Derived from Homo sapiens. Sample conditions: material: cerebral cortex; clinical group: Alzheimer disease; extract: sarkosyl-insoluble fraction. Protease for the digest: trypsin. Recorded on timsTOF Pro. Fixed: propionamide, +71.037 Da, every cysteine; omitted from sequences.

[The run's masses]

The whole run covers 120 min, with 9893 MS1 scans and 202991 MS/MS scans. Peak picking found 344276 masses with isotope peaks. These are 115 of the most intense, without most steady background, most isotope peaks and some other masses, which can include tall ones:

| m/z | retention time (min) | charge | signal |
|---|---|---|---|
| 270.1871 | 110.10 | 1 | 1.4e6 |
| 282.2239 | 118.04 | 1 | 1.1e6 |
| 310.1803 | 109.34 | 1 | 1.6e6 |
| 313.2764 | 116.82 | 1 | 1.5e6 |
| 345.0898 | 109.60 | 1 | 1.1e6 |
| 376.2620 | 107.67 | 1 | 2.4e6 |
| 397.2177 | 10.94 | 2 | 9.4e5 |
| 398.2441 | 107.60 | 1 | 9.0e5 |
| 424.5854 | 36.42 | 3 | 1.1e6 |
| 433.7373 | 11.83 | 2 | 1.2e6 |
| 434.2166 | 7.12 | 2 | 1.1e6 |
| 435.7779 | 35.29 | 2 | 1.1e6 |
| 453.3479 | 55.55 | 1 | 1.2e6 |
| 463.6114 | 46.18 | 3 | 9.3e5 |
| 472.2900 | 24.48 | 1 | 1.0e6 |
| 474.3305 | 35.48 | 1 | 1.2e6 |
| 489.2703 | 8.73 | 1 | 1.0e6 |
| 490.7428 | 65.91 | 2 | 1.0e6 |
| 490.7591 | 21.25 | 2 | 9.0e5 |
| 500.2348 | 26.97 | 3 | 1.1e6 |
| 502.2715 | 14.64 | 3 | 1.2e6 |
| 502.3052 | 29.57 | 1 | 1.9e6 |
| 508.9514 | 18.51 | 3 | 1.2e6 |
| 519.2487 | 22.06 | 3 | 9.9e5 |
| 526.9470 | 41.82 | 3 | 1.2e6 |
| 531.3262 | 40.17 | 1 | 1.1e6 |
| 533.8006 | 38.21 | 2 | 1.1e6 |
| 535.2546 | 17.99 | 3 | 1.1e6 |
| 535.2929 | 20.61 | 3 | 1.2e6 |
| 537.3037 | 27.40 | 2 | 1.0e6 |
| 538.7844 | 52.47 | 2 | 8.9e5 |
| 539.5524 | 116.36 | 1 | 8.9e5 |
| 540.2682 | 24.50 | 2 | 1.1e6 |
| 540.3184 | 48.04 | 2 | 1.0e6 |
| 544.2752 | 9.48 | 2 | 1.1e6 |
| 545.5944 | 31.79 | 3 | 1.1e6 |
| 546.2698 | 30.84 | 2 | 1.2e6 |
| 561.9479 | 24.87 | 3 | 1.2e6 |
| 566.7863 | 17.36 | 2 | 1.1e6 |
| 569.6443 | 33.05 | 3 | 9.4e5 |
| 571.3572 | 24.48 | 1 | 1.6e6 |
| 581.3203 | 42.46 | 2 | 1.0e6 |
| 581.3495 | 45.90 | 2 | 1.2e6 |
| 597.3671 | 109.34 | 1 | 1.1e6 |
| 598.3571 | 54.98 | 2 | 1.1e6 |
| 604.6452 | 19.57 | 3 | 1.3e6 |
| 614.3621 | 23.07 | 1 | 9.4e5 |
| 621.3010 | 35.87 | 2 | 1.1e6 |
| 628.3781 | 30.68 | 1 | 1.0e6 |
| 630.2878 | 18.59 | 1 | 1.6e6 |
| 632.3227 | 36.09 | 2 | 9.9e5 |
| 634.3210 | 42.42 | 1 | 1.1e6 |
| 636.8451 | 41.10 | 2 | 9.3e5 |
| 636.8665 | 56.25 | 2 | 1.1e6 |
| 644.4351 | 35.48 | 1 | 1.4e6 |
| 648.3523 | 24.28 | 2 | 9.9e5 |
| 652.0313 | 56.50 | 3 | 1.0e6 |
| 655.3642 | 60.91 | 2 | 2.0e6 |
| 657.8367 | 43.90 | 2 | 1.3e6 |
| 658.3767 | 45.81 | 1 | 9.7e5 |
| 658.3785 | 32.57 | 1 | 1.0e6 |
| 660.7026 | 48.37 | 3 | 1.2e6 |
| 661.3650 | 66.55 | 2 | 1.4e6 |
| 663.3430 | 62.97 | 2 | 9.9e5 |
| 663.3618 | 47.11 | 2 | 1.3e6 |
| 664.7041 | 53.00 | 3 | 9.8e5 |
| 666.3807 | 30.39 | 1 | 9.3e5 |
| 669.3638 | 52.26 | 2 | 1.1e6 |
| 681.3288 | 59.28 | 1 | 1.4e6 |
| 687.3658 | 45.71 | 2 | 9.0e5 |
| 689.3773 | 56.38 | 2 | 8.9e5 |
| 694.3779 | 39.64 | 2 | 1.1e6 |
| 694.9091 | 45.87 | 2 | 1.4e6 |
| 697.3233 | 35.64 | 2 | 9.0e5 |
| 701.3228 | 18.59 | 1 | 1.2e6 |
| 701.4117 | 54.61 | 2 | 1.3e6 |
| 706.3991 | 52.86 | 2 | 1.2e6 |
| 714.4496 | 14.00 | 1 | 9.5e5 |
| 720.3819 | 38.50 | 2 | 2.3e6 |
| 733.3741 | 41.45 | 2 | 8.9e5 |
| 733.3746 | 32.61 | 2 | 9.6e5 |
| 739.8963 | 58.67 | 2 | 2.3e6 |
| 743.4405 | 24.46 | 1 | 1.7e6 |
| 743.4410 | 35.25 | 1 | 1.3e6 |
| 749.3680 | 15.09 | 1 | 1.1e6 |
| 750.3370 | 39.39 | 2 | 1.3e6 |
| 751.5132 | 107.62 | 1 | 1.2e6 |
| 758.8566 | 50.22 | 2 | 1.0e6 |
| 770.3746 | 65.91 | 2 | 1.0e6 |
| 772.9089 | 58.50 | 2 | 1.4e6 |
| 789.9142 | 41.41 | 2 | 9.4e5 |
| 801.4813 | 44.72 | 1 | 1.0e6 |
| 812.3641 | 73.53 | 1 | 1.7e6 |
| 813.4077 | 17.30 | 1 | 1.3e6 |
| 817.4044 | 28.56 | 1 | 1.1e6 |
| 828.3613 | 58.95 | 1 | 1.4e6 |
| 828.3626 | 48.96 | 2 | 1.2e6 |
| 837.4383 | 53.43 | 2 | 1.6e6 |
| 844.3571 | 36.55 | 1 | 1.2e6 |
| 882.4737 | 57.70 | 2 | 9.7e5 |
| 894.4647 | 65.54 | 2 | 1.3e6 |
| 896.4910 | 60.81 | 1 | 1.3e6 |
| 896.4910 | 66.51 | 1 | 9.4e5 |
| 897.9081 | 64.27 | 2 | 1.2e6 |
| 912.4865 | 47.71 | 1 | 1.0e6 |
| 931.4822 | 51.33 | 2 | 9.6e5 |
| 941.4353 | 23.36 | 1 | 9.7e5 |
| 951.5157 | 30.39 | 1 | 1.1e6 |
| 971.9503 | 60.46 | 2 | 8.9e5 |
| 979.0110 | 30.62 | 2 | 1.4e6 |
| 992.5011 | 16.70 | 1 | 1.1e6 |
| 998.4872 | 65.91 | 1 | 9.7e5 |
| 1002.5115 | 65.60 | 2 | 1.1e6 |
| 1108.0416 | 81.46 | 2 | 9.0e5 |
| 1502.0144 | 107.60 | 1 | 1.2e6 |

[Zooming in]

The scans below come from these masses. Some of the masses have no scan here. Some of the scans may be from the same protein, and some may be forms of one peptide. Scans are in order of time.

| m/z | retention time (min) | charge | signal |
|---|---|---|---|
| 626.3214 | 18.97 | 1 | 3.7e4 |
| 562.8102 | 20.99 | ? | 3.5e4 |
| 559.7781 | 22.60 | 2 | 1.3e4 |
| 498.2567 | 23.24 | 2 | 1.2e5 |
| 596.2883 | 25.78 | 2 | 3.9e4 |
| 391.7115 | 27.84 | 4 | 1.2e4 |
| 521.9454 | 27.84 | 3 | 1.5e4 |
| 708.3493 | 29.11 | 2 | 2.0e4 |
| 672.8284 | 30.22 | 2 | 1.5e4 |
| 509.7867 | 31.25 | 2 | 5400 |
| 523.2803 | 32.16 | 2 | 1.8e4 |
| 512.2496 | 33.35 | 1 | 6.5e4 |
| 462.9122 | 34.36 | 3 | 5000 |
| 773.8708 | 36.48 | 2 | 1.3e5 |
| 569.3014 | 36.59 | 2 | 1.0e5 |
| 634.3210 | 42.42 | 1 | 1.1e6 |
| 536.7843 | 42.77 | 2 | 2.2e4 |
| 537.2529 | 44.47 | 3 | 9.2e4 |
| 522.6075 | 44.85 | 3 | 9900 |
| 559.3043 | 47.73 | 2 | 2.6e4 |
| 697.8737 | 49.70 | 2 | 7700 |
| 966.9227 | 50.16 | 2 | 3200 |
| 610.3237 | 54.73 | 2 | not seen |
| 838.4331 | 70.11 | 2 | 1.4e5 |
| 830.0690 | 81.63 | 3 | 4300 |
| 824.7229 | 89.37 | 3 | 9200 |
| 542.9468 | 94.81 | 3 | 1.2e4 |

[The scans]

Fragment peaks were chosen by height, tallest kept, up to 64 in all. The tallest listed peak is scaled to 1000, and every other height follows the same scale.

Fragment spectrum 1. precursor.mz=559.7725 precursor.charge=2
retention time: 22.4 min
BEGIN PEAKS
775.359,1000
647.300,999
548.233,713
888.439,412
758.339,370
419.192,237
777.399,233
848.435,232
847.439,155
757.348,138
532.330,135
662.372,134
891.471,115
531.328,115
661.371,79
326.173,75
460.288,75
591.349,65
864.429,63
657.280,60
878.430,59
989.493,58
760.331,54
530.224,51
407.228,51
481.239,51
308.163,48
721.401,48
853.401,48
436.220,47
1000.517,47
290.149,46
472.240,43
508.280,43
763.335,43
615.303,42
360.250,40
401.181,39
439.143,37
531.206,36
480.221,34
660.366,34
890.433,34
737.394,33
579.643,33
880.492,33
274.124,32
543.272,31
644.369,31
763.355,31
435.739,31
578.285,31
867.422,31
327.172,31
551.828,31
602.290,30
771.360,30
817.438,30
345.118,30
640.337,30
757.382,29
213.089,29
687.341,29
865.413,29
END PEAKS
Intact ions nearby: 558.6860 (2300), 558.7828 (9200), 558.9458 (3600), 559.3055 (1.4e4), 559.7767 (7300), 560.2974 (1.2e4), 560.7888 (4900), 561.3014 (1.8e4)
Proposed sequence: ETLQVEEDR - 0.99
From: Cilia- and flagella-associated protein 263 (CFAP263, Q9H0I3)
Fragment assignments: 290.149 (y2), 419.192 (y3), 548.233 (y4), 647.300 (y5), 775.359 (y6), 888.439 (y7), 989.493 (y8), 472.240 (b4), 401.181 (y3-H2O), 530.224 (y4-H2O), 531.206 (y4-NH3), 757.348 (y6-H2O), 758.339 (y6-NH3), 436.220 (y7-NH3^2), 213.089 (b2-H2O), 326.173 (b3-H2O)

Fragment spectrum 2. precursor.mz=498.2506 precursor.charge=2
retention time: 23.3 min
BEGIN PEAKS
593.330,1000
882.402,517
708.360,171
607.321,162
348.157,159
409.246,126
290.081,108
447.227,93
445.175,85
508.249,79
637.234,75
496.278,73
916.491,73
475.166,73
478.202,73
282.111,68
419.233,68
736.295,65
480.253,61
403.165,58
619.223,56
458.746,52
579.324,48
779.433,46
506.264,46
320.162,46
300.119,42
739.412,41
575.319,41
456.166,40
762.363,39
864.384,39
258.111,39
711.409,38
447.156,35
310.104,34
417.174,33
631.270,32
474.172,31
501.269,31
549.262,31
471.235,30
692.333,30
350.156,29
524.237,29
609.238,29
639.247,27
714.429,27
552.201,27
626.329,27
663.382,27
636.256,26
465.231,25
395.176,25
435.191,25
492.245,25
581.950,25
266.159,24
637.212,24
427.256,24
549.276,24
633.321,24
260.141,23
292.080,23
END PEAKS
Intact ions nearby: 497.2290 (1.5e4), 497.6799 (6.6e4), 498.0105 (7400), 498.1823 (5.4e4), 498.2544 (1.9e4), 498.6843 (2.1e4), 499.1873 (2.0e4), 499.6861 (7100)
Proposed sequence: ICDPSYVK - 0.99
From: Rab GDP dissociation inhibitor beta (GDI2, P50395)
Fragment assignments: 409.246 (y3), 496.278 (y4), 593.330 (y5), 708.360 (y6), 882.402 (y7), 403.165 (b3), 575.319 (y5-H2O), 260.141 (a2), 282.111 (internal DPS-H2O), 290.081 (internal CD), 300.119 (internal DPS), 348.157 (internal PSY), 447.227 (internal PSYV)

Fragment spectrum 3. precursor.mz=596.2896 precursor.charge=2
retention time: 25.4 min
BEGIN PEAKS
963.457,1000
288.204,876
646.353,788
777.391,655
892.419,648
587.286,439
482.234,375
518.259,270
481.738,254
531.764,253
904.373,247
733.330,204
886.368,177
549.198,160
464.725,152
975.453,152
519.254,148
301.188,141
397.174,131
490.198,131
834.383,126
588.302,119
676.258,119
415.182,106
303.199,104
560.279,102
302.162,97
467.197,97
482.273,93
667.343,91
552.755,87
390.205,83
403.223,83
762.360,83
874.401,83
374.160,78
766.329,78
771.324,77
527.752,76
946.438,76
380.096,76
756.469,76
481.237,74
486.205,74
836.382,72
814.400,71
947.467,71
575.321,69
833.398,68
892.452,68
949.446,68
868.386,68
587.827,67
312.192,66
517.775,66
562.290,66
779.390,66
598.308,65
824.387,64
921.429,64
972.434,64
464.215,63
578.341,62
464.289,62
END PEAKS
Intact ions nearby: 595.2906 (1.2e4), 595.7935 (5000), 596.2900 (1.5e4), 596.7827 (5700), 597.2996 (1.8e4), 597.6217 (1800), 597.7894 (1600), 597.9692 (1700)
Proposed sequence: EVADMKDDLR - 0.99
From: Cilia- and flagella-associated protein 263 (CFAP263, Q9H0I3)
Fragment assignments: 288.204 (y2), 518.259 (y4), 646.353 (y5), 777.391 (y6), 892.419 (y7), 963.457 (y8), 482.234 (y8^2), 531.764 (y9^2), 415.182 (b4), 904.373 (b8), 874.401 (y7-H2O), 946.438 (y8-NH3), 397.174 (b4-H2O), 886.368 (b8-H2O), 587.286 (precursor-H2O^2), 490.198 (internal DMKD)

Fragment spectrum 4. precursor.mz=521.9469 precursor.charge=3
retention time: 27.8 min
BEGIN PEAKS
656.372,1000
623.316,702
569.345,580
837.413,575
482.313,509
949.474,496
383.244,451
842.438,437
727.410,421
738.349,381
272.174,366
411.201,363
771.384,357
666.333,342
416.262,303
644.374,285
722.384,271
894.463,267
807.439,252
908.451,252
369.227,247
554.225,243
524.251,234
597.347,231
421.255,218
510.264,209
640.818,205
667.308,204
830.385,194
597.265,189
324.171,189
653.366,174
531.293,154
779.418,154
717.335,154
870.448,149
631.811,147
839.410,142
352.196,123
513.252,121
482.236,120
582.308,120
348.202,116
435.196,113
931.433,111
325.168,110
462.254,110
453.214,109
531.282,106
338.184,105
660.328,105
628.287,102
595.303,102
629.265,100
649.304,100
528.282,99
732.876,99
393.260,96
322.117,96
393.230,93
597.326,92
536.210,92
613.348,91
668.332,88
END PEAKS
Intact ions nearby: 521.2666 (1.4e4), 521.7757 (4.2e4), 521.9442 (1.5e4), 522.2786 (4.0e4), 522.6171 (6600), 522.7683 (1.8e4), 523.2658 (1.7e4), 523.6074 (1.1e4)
Proposed sequence: VAIHSDVDASSVHVK - 0.99
From: Propionyl-CoA carboxylase alpha chain, mitochondrial (PCCA, P05165)
Fragment assignments: 383.244 (y3), 482.313 (y4), 569.345 (y5), 656.372 (y6), 727.410 (y7), 842.438 (y8), 640.818 (y12^2), 732.876 (y14^2), 421.255 (b4), 623.316 (b6), 722.384 (b7), 837.413 (b8), 908.451 (b9), 462.254 (y9-H2O^2), 631.811 (y12-H2O^2), 393.260 (a4), 338.184 (internal IHS), 411.201 (internal SSVH)

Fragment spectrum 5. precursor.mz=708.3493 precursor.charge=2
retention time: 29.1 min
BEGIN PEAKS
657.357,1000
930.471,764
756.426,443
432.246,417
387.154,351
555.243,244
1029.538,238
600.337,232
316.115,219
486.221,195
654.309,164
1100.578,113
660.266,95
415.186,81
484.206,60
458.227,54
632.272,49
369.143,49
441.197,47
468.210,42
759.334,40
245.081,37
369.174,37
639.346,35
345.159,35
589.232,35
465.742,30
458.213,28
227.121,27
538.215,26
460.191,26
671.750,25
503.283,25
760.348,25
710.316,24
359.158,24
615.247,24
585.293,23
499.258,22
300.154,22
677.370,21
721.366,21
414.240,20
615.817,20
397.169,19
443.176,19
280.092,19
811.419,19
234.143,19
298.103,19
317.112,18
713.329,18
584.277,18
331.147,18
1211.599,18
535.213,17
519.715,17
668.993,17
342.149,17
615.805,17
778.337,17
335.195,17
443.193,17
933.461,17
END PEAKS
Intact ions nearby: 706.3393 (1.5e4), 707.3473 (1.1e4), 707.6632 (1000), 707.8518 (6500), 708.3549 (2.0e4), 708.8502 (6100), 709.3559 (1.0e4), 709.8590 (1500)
Proposed sequence: ADEAVCVGPAPTSK - 0.99
From: Propionyl-CoA carboxylase alpha chain, mitochondrial (PCCA, P05165)
Fragment assignments: 234.143 (y2), 335.195 (y3), 432.246 (y4), 503.283 (y5), 600.337 (y6), 657.357 (y7), 756.426 (y8), 930.471 (y9), 465.742 (y9^2), 1029.538 (y10), 1100.578 (y11), 316.115 (b3), 387.154 (b4), 486.221 (b5), 660.266 (b6), 759.334 (b7), 414.240 (y4-H2O), 639.346 (y7-H2O), 1211.599 (y12-H2O), 298.103 (b3-H2O), 369.143 (b4-H2O), 468.210 (b5-H2O), 359.158 (a4), 458.227 (a5), 632.272 (a6), 300.154 (internal EAV), 331.147 (internal CVG), 345.159 (internal AVC), 415.186 (internal DEAV)

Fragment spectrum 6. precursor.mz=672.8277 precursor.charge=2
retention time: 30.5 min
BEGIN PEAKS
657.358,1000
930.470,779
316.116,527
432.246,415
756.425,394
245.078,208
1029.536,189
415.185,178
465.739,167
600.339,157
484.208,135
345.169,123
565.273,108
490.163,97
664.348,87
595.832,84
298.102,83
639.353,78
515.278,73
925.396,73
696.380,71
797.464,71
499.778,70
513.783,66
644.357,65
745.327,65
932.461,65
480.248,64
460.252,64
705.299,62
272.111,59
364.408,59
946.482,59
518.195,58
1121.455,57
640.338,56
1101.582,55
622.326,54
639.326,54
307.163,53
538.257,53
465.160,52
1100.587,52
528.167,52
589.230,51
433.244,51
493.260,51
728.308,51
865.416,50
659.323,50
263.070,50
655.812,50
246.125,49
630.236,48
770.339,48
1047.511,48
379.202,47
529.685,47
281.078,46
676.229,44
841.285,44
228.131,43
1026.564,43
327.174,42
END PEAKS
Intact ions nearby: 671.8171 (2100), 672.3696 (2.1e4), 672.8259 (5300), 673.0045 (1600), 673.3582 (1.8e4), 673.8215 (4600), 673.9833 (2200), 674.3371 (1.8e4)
Against scan 5, the neutral mass is about 71.04 Da lighter. Recurring here: scan 5's y4, y6, y7, y8, y9, y9^2, y10 and y11. Moved by the same mass: scan 5's b3 to 245.078 (b2 here), b4 to 316.116 (b3 here), b5 to 415.185 (b4 here), b6 to 589.230 (b5 here).
Proposed sequence: DEAVCVGPAPTSK - 0.99
From: Propionyl-CoA carboxylase alpha chain, mitochondrial (PCCA, P05165)
Fragment assignments: 432.246 (y4), 600.339 (y6), 657.358 (y7), 756.425 (y8), 930.470 (y9), 465.739 (y9^2), 1029.536 (y10), 515.278 (y10^2), 1100.587 (y11), 245.078 (b2), 316.116 (b3), 415.185 (b4), 589.230 (b5), 745.327 (b7), 639.353 (y7-H2O), 640.338 (y7-NH3), 298.102 (b3-H2O), 1101.582 (y11 isotope)

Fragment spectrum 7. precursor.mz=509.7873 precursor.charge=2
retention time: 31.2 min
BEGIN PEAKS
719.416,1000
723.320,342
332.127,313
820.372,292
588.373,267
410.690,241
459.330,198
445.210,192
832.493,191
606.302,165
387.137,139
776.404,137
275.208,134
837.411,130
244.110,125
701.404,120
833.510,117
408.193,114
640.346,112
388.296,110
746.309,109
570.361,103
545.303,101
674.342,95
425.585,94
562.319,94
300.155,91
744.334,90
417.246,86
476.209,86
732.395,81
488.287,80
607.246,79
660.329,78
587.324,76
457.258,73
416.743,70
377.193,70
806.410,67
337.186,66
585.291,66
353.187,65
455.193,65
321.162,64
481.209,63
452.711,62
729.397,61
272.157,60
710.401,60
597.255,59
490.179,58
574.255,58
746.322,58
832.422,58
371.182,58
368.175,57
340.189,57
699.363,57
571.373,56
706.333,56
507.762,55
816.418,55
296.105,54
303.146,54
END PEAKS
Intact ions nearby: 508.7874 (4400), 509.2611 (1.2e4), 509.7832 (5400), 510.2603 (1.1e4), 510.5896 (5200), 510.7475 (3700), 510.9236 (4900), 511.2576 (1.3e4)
Proposed sequence: DAIMEAIKK - 0.99
From: Propionyl-CoA carboxylase alpha chain, mitochondrial (PCCA, P05165)
Fragment assignments: 275.208 (y2), 388.296 (y3), 459.330 (y4), 588.373 (y5), 719.416 (y6), 832.493 (y7), 300.155 (b3), 570.361 (y5-H2O), 701.404 (y6-H2O), 272.157 (a3), 332.127 (internal MEA), 445.210 (internal AIME)

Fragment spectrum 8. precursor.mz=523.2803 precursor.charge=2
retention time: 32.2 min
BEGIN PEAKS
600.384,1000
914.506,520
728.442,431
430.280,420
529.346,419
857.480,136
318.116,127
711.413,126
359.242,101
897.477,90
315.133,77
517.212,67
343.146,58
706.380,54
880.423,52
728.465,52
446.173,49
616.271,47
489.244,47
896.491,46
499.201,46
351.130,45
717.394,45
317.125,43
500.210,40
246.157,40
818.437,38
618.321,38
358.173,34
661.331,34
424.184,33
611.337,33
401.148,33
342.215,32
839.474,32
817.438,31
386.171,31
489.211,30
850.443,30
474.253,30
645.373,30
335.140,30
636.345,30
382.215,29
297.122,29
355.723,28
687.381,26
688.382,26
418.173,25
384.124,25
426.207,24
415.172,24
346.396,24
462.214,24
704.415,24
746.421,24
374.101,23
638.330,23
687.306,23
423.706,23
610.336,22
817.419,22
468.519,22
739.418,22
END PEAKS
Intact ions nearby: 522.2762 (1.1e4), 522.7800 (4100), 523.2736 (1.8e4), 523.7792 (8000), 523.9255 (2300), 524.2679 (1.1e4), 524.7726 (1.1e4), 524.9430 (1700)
Proposed sequence: MGEQAVALAR - 0.99
From: Propionyl-CoA carboxylase alpha chain, mitochondrial (PCCA, P05165)
Fragment assignments: 246.157 (y2), 359.242 (y3), 430.280 (y4), 529.346 (y5), 600.384 (y6), 728.442 (y7), 857.480 (y8), 914.506 (y9), 318.116 (b3), 446.173 (b4), 517.212 (b5), 616.271 (b6), 687.306 (b7), 342.215 (y3-NH3), 711.413 (y7-NH3), 839.474 (y8-H2O), 896.491 (y9-H2O), 897.477 (y9-NH3), 499.201 (b5-H2O), 418.173 (a4), 489.211 (a5), 297.122 (internal GEQ-H2O), 315.133 (internal GEQ)

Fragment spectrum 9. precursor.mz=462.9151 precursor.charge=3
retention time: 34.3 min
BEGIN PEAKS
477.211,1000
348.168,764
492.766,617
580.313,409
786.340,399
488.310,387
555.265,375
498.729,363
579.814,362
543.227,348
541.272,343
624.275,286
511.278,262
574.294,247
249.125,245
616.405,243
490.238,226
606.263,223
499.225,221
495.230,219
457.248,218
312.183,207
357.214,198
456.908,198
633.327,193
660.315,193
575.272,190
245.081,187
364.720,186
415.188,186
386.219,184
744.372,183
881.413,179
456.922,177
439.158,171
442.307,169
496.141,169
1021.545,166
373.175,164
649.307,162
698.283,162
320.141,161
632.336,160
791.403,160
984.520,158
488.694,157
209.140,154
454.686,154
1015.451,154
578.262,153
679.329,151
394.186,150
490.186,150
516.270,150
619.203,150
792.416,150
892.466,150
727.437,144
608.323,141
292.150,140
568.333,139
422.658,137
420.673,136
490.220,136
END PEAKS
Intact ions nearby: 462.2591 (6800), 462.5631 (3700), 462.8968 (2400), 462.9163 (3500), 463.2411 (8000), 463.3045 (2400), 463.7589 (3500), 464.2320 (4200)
Proposed sequence: EVHEFEKDILK - 0.99
From: Cilia- and flagella-associated protein 263 (CFAP263, Q9H0I3)
Fragment assignments: 488.310 (y4), 616.405 (y5), 1021.545 (y8), 511.278 (y8^2), 579.814 (y9^2), 495.230 (b4), 727.437 (y6-H2O), 348.168 (b3-H2O), 477.211 (b4-H2O), 624.275 (b5-H2O), 881.413 (b7-H2O), 498.729 (b8-H2O^2), 499.225 (b8-NH3^2), 555.265 (b9-H2O^2), 456.908 (precursor-H2O^3), 357.214 (internal KDI), 373.175 (internal EKD), 580.313 (y9^2 isotope)

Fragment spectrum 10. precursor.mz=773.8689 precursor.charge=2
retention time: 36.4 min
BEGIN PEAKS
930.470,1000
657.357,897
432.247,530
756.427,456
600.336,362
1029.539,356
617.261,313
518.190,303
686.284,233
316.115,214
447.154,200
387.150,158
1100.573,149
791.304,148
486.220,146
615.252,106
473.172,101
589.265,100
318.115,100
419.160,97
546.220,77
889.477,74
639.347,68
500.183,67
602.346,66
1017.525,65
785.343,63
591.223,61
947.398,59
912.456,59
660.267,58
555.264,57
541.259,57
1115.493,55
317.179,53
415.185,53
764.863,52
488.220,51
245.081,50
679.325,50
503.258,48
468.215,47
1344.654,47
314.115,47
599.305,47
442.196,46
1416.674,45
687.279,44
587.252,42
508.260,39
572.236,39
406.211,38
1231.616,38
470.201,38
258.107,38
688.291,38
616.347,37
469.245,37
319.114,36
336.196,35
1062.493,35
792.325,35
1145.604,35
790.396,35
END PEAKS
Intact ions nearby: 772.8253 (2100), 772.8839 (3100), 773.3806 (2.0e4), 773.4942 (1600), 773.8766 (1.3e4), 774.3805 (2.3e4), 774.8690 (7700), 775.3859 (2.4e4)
Compared with scan 5, the neutral mass is about 131.04 Da heavier. Shared peaks include scan 5's y4, y6, y7, y8, y9, y10 and y11. Shifted by that mass: that scan's b3 to 447.154 (b4 here), b4 to 518.190 (b5 here), b5 to 617.261 (b6 here), b6 to 791.304 (b7 here).
Proposed sequence: MADEAVCVGPAPTSK - 0.99
From: Propionyl-CoA carboxylase alpha chain, mitochondrial (PCCA, P05165)
Fragment assignments: 432.247 (y4), 600.336 (y6), 657.357 (y7), 756.427 (y8), 930.470 (y9), 1029.539 (y10), 1100.573 (y11), 1344.654 (y13), 318.115 (b3), 447.154 (b4), 518.190 (b5), 617.261 (b6), 791.304 (b7), 947.398 (b9), 1115.493 (b11), 317.179 (y3-H2O), 639.347 (y7-H2O), 912.456 (y9-H2O), 500.183 (b5-H2O), 419.160 (a4), 589.265 (a6), 764.863 (precursor-H2O^2), 316.115 (internal ADE), 387.150 (internal ADEA), 415.185 (internal DEAV)

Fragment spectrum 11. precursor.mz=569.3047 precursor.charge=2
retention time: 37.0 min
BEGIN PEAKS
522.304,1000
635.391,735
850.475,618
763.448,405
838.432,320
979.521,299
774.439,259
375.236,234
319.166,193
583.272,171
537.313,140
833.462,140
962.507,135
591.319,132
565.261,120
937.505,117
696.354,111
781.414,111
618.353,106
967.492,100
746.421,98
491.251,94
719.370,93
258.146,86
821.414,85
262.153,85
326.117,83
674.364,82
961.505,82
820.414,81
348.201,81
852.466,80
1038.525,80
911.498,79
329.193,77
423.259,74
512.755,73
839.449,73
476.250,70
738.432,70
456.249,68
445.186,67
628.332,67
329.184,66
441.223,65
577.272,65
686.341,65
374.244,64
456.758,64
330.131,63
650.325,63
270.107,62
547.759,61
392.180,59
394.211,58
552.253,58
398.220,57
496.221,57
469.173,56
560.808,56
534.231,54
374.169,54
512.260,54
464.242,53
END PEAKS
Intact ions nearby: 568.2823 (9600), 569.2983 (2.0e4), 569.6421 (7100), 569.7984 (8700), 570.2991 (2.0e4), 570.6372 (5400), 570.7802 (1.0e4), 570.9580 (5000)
Proposed sequence: GTESQIFISR - 0.99
From: Rab GDP dissociation inhibitor beta (GDI2, P50395)
Fragment assignments: 262.153 (y2), 375.236 (y3), 522.304 (y4), 635.391 (y5), 763.448 (y6), 850.475 (y7), 979.521 (y8), 618.353 (y5-NH3), 746.421 (y6-NH3), 833.462 (y7-NH3), 961.505 (y8-H2O), 962.507 (y8-NH3), 270.107 (b3-H2O), 329.184 (internal SQI), 374.244 (internal IFI), 476.250 (internal SQIF)

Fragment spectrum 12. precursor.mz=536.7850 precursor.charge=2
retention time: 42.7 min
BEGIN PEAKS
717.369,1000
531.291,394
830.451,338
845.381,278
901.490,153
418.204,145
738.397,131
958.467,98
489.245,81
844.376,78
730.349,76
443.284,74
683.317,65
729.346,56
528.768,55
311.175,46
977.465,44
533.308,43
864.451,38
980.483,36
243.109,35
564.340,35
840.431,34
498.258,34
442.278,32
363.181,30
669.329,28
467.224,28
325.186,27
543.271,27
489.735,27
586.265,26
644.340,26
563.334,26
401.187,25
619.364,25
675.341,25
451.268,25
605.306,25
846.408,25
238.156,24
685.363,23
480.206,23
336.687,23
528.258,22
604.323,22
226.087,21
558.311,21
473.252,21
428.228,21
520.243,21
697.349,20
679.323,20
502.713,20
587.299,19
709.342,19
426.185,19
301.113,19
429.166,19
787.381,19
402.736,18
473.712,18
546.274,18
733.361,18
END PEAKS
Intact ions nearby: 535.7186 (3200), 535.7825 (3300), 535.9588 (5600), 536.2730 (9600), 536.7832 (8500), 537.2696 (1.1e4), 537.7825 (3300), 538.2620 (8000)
Proposed sequence: GNALWLNER - 0.99
From: Propionyl-CoA carboxylase alpha chain, mitochondrial (PCCA, P05165)
Fragment assignments: 418.204 (y3), 531.291 (y4), 717.369 (y5), 830.451 (y6), 901.490 (y7), 243.109 (b3)

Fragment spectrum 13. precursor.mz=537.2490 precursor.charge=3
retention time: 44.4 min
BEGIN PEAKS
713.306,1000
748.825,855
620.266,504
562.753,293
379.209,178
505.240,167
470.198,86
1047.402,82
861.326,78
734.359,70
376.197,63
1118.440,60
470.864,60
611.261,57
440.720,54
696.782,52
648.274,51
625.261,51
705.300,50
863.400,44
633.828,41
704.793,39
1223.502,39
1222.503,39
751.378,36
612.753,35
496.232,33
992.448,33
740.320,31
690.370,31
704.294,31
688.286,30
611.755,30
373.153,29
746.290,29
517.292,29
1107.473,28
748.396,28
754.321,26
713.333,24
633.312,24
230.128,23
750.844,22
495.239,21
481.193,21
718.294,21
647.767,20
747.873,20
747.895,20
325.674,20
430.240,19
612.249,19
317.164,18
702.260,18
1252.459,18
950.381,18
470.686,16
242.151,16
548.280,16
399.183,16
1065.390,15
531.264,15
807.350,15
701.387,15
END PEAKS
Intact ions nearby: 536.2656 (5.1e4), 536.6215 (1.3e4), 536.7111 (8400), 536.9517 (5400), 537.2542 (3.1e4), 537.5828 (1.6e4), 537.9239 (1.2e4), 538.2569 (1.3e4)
Proposed sequence: IAWDDEETRDGFR - 0.99
From: Propionyl-CoA carboxylase alpha chain, mitochondrial (PCCA, P05165)
Fragment assignments: 379.209 (y3), 325.674 (y5^2), 376.197 (y6^2), 440.720 (y7^2), 505.240 (y8^2), 562.753 (y9^2), 620.266 (y10^2), 713.306 (y11^2), 748.825 (y12^2), 633.312 (y5-NH3), 734.359 (y6-NH3), 863.400 (y7-NH3), 992.448 (y8-NH3), 496.232 (y8-H2O^2), 1107.473 (y9-NH3), 1222.503 (y10-NH3), 611.261 (y10-H2O^2), 611.755 (y10-NH3^2), 704.793 (y11-NH3^2), 373.153 (internal AWD), 705.300 (y11-NH3^2 isotope), 1223.502 (y10-NH3 isotope)

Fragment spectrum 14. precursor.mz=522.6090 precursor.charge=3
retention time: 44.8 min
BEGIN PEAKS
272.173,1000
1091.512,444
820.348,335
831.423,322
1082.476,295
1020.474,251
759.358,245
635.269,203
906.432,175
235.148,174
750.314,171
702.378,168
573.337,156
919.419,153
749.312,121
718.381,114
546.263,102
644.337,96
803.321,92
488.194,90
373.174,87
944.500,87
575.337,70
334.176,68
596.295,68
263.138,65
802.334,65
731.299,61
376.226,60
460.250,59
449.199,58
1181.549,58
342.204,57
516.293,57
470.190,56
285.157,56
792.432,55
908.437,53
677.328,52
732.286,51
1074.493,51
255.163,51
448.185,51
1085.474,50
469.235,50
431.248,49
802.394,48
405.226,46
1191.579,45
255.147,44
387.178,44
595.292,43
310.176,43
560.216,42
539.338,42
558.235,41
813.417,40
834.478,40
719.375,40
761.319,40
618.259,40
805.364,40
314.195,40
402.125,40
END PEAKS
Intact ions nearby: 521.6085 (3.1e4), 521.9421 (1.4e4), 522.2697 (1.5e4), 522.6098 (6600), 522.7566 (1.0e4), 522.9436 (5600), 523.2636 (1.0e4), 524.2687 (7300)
Proposed sequence: LVYVANFDEKDPR - 0.99
From: Rab GDP dissociation inhibitor beta (GDI2, P50395)
Fragment assignments: 272.173 (y2), 644.337 (y5), 759.358 (y6), 906.432 (y7), 1020.474 (y8), 1091.512 (y9), 546.263 (y9^2), 677.328 (y11^2), 376.226 (b3), 255.147 (y2-NH3), 1074.493 (y9-NH3), 285.157 (internal VAN), 334.176 (internal YVA), 373.174 (internal DEK), 448.185 (internal ANFD)

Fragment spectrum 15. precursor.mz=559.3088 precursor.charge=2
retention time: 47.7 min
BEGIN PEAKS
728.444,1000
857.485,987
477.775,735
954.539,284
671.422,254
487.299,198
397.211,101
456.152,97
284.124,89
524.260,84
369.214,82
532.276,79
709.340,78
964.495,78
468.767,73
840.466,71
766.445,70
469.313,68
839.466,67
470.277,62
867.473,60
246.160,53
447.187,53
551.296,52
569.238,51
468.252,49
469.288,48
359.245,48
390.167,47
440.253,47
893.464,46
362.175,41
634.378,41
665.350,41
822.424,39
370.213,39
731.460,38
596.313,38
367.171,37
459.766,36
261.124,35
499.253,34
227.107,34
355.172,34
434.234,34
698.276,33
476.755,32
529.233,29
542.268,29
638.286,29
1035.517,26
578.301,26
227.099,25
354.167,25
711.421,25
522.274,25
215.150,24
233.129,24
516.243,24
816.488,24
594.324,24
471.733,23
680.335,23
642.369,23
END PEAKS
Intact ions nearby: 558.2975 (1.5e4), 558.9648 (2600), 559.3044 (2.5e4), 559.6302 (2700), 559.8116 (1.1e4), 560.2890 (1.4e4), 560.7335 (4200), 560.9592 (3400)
Proposed sequence: YPEGLAQLAR - 0.99
From: V-type proton ATPase subunit d 1 (ATP6V0D1, P61421)
Fragment assignments: 246.160 (y2), 359.245 (y3), 487.299 (y4), 671.422 (y6), 728.444 (y7), 857.485 (y8), 954.539 (y9), 477.775 (y9^2), 261.124 (b2), 390.167 (b3), 447.187 (b4), 469.288 (y4-H2O), 470.277 (y4-NH3), 711.421 (y7-NH3), 839.466 (y8-H2O), 840.466 (y8-NH3), 468.767 (y9-H2O^2), 542.268 (b5-H2O), 233.129 (a2), 362.175 (a3), 284.124 (internal PEG), 370.213 (internal GLAQ), 397.211 (internal PEGL)

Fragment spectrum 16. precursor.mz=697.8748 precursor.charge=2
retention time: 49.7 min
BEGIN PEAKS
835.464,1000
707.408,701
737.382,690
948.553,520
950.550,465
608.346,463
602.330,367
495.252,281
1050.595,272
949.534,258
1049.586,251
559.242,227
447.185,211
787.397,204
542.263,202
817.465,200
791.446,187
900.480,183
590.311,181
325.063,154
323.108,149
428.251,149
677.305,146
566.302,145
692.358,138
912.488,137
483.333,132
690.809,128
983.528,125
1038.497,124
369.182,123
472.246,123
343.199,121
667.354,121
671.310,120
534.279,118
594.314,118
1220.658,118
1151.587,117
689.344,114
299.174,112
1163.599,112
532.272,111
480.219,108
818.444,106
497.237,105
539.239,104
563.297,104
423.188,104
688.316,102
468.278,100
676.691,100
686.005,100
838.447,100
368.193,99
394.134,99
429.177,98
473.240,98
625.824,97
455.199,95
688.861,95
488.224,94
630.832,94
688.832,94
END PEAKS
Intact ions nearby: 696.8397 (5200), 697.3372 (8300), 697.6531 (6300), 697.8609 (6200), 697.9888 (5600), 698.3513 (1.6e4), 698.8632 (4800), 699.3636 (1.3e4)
Proposed sequence: SSGNTLQVLNAYK - 0.99
From: Cilia- and flagella-associated protein 263 (CFAP263, Q9H0I3)
Fragment assignments: 495.252 (y4), 608.346 (y5), 707.408 (y6), 835.464 (y7), 948.553 (y8), 1049.586 (y9), 1220.658 (y11), 447.185 (b5), 688.316 (b7), 787.397 (b8), 900.480 (b9), 818.444 (y7-NH3), 602.330 (y11-NH3^2), 429.177 (b5-H2O), 542.263 (b6-H2O), 671.310 (b7-NH3), 688.861 (precursor-H2O^2), 689.344 (precursor-NH3^2), 299.174 (internal LNA), 343.199 (internal TLQ), 1050.595 (y9 isotope)

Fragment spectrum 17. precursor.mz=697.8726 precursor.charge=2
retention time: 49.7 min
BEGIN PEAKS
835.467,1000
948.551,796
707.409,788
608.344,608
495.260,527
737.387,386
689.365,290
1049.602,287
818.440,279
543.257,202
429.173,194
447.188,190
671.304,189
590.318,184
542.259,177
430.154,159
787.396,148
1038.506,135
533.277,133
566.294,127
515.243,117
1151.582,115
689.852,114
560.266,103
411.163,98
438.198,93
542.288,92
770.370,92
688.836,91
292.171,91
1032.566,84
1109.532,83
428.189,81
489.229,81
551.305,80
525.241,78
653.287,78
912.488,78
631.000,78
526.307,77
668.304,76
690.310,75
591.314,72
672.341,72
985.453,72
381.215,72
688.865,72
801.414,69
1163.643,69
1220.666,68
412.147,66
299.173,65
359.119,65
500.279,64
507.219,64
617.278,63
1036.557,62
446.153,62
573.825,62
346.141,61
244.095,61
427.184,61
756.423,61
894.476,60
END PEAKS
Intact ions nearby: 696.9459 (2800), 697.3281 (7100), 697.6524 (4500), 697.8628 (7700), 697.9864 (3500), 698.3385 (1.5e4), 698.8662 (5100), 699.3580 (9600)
The same precursor as scan 16 and at about the same time. Recurring here: scan 16's b8, y4, y5, y6, y7, y8, y9 and y11.
Proposed sequence: SSGNTLQVLNAYK - 0.99
From: Cilia- and flagella-associated protein 263 (CFAP263, Q9H0I3)
Fragment assignments: 381.215 (y3), 495.260 (y4), 608.344 (y5), 707.409 (y6), 835.467 (y7), 948.551 (y8), 1049.602 (y9), 1163.643 (y10), 1220.666 (y11), 346.141 (b4), 447.188 (b5), 560.266 (b6), 787.396 (b8), 591.314 (y5-NH3), 818.440 (y7-NH3), 1032.566 (y9-NH3), 429.173 (b5-H2O), 430.154 (b5-NH3), 542.259 (b6-H2O), 671.304 (b7-NH3), 770.370 (b8-NH3), 688.865 (precursor-H2O^2), 299.173 (internal LNA)

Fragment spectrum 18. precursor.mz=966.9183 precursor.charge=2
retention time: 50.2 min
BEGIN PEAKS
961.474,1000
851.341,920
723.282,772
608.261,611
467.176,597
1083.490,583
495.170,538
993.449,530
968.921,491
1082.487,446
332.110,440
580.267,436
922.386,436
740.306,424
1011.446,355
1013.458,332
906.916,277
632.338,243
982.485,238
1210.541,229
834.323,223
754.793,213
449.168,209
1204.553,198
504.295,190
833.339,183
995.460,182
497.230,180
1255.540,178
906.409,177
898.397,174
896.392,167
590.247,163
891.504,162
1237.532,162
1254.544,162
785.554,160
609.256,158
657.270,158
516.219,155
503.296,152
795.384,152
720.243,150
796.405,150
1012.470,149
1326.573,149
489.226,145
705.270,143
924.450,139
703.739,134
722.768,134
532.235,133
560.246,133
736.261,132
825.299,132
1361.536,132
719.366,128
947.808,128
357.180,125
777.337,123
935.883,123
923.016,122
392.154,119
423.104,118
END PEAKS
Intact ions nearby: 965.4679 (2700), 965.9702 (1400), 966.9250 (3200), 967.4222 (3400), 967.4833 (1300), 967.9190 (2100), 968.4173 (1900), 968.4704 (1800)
Proposed sequence: TDDYLDQP[+15.9949]CYETINR - 0.90
From: Rab GDP dissociation inhibitor beta (GDI2, P50395)
Fragment assignments: 503.296 (y4), 632.338 (y5), 795.384 (y6), 1082.487 (y8), 1210.541 (y9), 332.110 (b3), 495.170 (b4), 608.261 (b5), 723.282 (b6), 851.341 (b7), 590.247 (b5-H2O), 705.270 (b6-H2O), 833.339 (b7-H2O), 834.323 (b7-NH3), 467.176 (a4), 1083.490 (y8 isotope)

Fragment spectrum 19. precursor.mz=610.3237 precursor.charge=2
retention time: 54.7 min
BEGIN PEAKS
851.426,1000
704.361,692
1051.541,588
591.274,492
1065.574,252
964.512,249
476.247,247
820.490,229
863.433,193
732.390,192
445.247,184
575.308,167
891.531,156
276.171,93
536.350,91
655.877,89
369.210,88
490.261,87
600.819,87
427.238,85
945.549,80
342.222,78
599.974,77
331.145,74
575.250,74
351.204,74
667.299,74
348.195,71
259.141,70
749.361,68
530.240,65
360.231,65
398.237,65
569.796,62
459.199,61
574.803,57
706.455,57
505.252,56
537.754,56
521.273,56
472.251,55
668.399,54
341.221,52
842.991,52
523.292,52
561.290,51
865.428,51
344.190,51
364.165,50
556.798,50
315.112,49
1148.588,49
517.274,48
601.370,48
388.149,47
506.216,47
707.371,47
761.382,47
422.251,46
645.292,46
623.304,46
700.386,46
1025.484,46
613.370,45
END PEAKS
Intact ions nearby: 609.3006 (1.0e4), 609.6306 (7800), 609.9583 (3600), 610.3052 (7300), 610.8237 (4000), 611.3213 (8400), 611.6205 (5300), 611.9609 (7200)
Proposed sequence: APSIFLDAETR - 0.99
From: Propionyl-CoA carboxylase alpha chain, mitochondrial (PCCA, P05165)
Fragment assignments: 276.171 (y2), 476.247 (y4), 591.274 (y5), 704.361 (y6), 851.426 (y7), 964.512 (y8), 1051.541 (y9), 1148.588 (y10), 574.803 (y10^2), 369.210 (b4), 259.141 (y2-NH3), 517.274 (y9-H2O^2), 351.204 (b4-H2O), 341.221 (a4), 445.247 (internal PSIF)

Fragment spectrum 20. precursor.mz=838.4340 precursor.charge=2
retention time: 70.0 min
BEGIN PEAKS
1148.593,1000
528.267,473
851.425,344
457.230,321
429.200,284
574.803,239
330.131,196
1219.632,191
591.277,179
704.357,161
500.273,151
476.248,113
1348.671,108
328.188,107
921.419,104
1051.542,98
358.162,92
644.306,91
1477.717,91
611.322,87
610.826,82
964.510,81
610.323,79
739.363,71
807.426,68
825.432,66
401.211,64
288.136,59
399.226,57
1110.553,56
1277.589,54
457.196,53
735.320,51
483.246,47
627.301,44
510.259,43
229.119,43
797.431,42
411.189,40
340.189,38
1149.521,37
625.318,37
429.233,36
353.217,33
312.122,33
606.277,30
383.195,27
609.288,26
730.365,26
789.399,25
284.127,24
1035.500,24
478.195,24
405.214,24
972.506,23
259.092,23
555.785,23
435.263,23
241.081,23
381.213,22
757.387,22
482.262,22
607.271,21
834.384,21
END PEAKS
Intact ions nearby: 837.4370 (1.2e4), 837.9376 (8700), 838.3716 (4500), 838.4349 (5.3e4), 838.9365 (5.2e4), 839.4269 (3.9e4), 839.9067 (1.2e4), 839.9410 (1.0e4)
Against scan 19, this peptide measures about 456.22 Da heavier. The peaks in common include scan 19's y4, y5, y6, y7, y8, y9, y10 and y10^2. Moved by the same mass: that scan's b4 to 825.432 (b8 here).
Proposed sequence: VVEEAPSIFLDAETR - 0.99
From: Propionyl-CoA carboxylase alpha chain, mitochondrial (PCCA, P05165)
Fragment assignments: 405.214 (y3), 476.248 (y4), 591.277 (y5), 704.357 (y6), 851.425 (y7), 964.510 (y8), 1051.542 (y9), 1148.593 (y10), 574.803 (y10^2), 1219.632 (y11), 610.323 (y11^2), 1348.671 (y12), 1477.717 (y13), 739.363 (y13^2), 328.188 (b3), 457.230 (b4), 528.267 (b5), 625.318 (b6), 825.432 (b8), 972.506 (b9), 730.365 (y13-H2O^2), 510.259 (b5-H2O), 807.426 (b8-H2O), 429.233 (a4), 500.273 (a5), 229.119 (internal VE), 241.081 (internal EE-H2O), 259.092 (internal EE), 312.122 (internal EEA-H2O), 330.131 (internal EEA), 358.162 (internal VEE), 429.200 (internal VEEA), 610.826 (y11^2 isotope), 611.322 (y11^2 2nd isotope)

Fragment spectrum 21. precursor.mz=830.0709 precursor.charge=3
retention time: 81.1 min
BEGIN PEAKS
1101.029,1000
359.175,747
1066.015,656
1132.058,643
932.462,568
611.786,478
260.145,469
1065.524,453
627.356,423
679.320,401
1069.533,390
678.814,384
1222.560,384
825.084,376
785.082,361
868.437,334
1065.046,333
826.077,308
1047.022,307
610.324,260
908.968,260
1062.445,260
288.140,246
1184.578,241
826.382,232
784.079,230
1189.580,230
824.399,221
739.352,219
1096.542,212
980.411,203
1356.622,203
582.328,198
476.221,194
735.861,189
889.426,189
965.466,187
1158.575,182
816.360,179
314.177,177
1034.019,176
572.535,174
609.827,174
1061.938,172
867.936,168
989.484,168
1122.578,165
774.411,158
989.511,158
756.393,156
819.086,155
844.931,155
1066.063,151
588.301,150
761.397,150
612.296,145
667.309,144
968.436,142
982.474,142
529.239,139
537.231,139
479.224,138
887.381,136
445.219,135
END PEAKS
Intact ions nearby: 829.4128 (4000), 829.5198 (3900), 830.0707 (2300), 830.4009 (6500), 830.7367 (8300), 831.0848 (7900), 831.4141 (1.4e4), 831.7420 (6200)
Proposed sequence: CLAAEDVVFIGPDTHAIQAM[+15.9949]GDK - 0.90
From: Propionyl-CoA carboxylase alpha chain, mitochondrial (PCCA, P05165)
Fragment assignments: 537.231 (y5), 1356.622 (y13), 678.814 (y13^2), 965.466 (y18^2), 1065.524 (y20^2), 1101.029 (y21^2), 288.140 (b2), 359.175 (b3), 1189.580 (b11), 260.145 (a2), 824.399 (precursor-NH3^3), 679.320 (y13^2 isotope)

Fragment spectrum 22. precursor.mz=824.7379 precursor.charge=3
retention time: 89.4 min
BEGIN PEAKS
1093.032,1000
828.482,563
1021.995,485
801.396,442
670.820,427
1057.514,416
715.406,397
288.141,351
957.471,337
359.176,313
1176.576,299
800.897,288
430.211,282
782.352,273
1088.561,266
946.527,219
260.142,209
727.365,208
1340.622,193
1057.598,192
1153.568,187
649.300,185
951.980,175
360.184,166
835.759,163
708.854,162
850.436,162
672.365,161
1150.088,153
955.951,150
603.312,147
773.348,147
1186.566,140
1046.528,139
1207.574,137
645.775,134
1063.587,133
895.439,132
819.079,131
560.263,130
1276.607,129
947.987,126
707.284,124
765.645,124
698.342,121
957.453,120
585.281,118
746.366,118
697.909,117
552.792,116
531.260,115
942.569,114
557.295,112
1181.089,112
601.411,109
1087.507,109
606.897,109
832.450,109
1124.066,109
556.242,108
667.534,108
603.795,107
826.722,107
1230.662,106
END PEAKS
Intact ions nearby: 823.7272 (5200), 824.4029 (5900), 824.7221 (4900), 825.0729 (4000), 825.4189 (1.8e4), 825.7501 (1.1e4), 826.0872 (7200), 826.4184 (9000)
Compared with scan 21, the neutral mass is about 16.00 Da lighter. The peaks in common include that scan's b2 and b3. Shifted by that mass, divided by the ion's charge: scan 21's y13 to 1340.622, y13^2 to 670.820, y18^2 to 957.471, y20^2 to 1057.514, y21^2 to 1093.032.
Proposed sequence: CLAAEDVVFIGPDTHAIQAMGDK - 0.90
From: Propionyl-CoA carboxylase alpha chain, mitochondrial (PCCA, P05165)
Fragment assignments: 649.300 (y6), 1186.566 (y11), 1340.622 (y13), 670.820 (y13^2), 727.365 (y14^2), 800.897 (y15^2), 850.436 (y16^2), 957.471 (y18^2), 1021.995 (y19^2), 1057.514 (y20^2), 1093.032 (y21^2), 288.141 (b2), 359.176 (b3), 430.211 (b4), 773.348 (b7), 260.142 (a2), 801.396 (y15^2 isotope)

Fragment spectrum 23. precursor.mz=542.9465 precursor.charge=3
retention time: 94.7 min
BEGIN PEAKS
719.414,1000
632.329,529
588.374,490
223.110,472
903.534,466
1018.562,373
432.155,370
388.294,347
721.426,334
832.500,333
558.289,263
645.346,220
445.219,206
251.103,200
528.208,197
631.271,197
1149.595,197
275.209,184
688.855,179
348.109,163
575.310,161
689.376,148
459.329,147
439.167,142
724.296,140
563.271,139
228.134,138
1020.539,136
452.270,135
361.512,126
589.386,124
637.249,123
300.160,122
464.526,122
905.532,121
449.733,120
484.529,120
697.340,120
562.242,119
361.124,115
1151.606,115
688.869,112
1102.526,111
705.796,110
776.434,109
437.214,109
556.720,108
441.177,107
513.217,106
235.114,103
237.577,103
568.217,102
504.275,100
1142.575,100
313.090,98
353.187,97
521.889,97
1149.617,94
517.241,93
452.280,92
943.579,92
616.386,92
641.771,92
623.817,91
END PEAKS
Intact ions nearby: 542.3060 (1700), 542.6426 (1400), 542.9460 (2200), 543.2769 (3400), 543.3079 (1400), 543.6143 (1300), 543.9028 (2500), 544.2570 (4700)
Compared with scan 7, this peptide measures about 608.26 Da heavier. The peaks in common include scan 7's y2, y3, y4, y5, y6 and y7.
Proposed sequence: SYLNMDAIMEAIKK - 0.99
From: Propionyl-CoA carboxylase alpha chain, mitochondrial (PCCA, P05165)
Fragment assignments: 275.209 (y2), 388.294 (y3), 459.329 (y4), 588.374 (y5), 719.414 (y6), 832.500 (y7), 903.534 (y8), 452.270 (y8^2), 1018.562 (y9), 1149.595 (y10), 575.310 (y10^2), 632.329 (y11^2), 688.869 (y12^2), 251.103 (b2), 724.296 (b6), 623.817 (y11-NH3^2), 223.110 (a2), 228.134 (internal LN), 432.155 (internal NMDA), 689.376 (y12^2 isotope)

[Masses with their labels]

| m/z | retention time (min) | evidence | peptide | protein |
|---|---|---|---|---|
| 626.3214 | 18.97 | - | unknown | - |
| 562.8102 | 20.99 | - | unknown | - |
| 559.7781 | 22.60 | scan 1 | ETLQVEEDR | CFAP263 |
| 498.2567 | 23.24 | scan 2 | ICDPSYVK | GDI2 |
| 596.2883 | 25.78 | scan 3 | EVADMKDDLR | CFAP263 |
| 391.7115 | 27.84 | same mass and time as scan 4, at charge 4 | VAIHSDVDASSVHVK | PCCA |
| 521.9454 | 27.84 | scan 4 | VAIHSDVDASSVHVK | PCCA |
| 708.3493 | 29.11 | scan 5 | ADEAVCVGPAPTSK | PCCA |
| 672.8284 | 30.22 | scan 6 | DEAVCVGPAPTSK | PCCA |
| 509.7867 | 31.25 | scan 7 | DAIMEAIKK | PCCA |
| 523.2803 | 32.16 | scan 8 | MGEQAVALAR | PCCA |
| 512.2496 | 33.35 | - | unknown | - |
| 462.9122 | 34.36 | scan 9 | EVHEFEKDILK | CFAP263 |
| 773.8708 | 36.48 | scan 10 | MADEAVCVGPAPTSK | PCCA |
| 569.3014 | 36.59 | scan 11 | GTESQIFISR | GDI2 |
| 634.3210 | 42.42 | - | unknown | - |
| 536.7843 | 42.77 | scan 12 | GNALWLNER | PCCA |
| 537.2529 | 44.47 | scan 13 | IAWDDEETRDGFR | PCCA |
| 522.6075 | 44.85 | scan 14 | LVYVANFDEKDPR | GDI2 |
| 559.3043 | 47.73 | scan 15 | YPEGLAQLAR | ATP6V0D1 |
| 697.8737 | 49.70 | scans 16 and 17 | SSGNTLQVLNAYK | CFAP263 |
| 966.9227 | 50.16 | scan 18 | TDDYLDQP[+15.9949]CYETINR | GDI2 |
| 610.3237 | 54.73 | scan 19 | APSIFLDAETR | PCCA |
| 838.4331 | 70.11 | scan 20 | VVEEAPSIFLDAETR | PCCA |
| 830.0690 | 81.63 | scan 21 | CLAAEDVVFIGPDTHAIQAM[+15.9949]GDK | PCCA |
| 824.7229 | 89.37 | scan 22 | CLAAEDVVFIGPDTHAIQAMGDK | PCCA |
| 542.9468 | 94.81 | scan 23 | SYLNMDAIMEAIKK | PCCA |

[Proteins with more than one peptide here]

- Scans 1, 3, 9, 16 and 17: 4 peptides of Cilia- and flagella-associated protein 263 (CFAP263, Q9H0I3). These scans cover residues 107-116, 146-156, 249-261 and 291-299 of its 377 residues.
- Scans 2, 11, 14 and 18: 4 peptides of Rab GDP dissociation inhibitor beta (GDI2, P50395). These scans cover residues 144-156, 194-208, 281-288 and 393-402 of its 445 residues.
- Scans 4, 5, 6, 7, 8, 10, 12, 13, 19, 20, 21, 22 and 23: 12 peptides of Propionyl-CoA carboxylase alpha chain, mitochondrial (PCCA, P05165). These scans cover residues 90-133, 155-177, 231-243, 280-288, 299-313 and 316-325 of its 728 residues.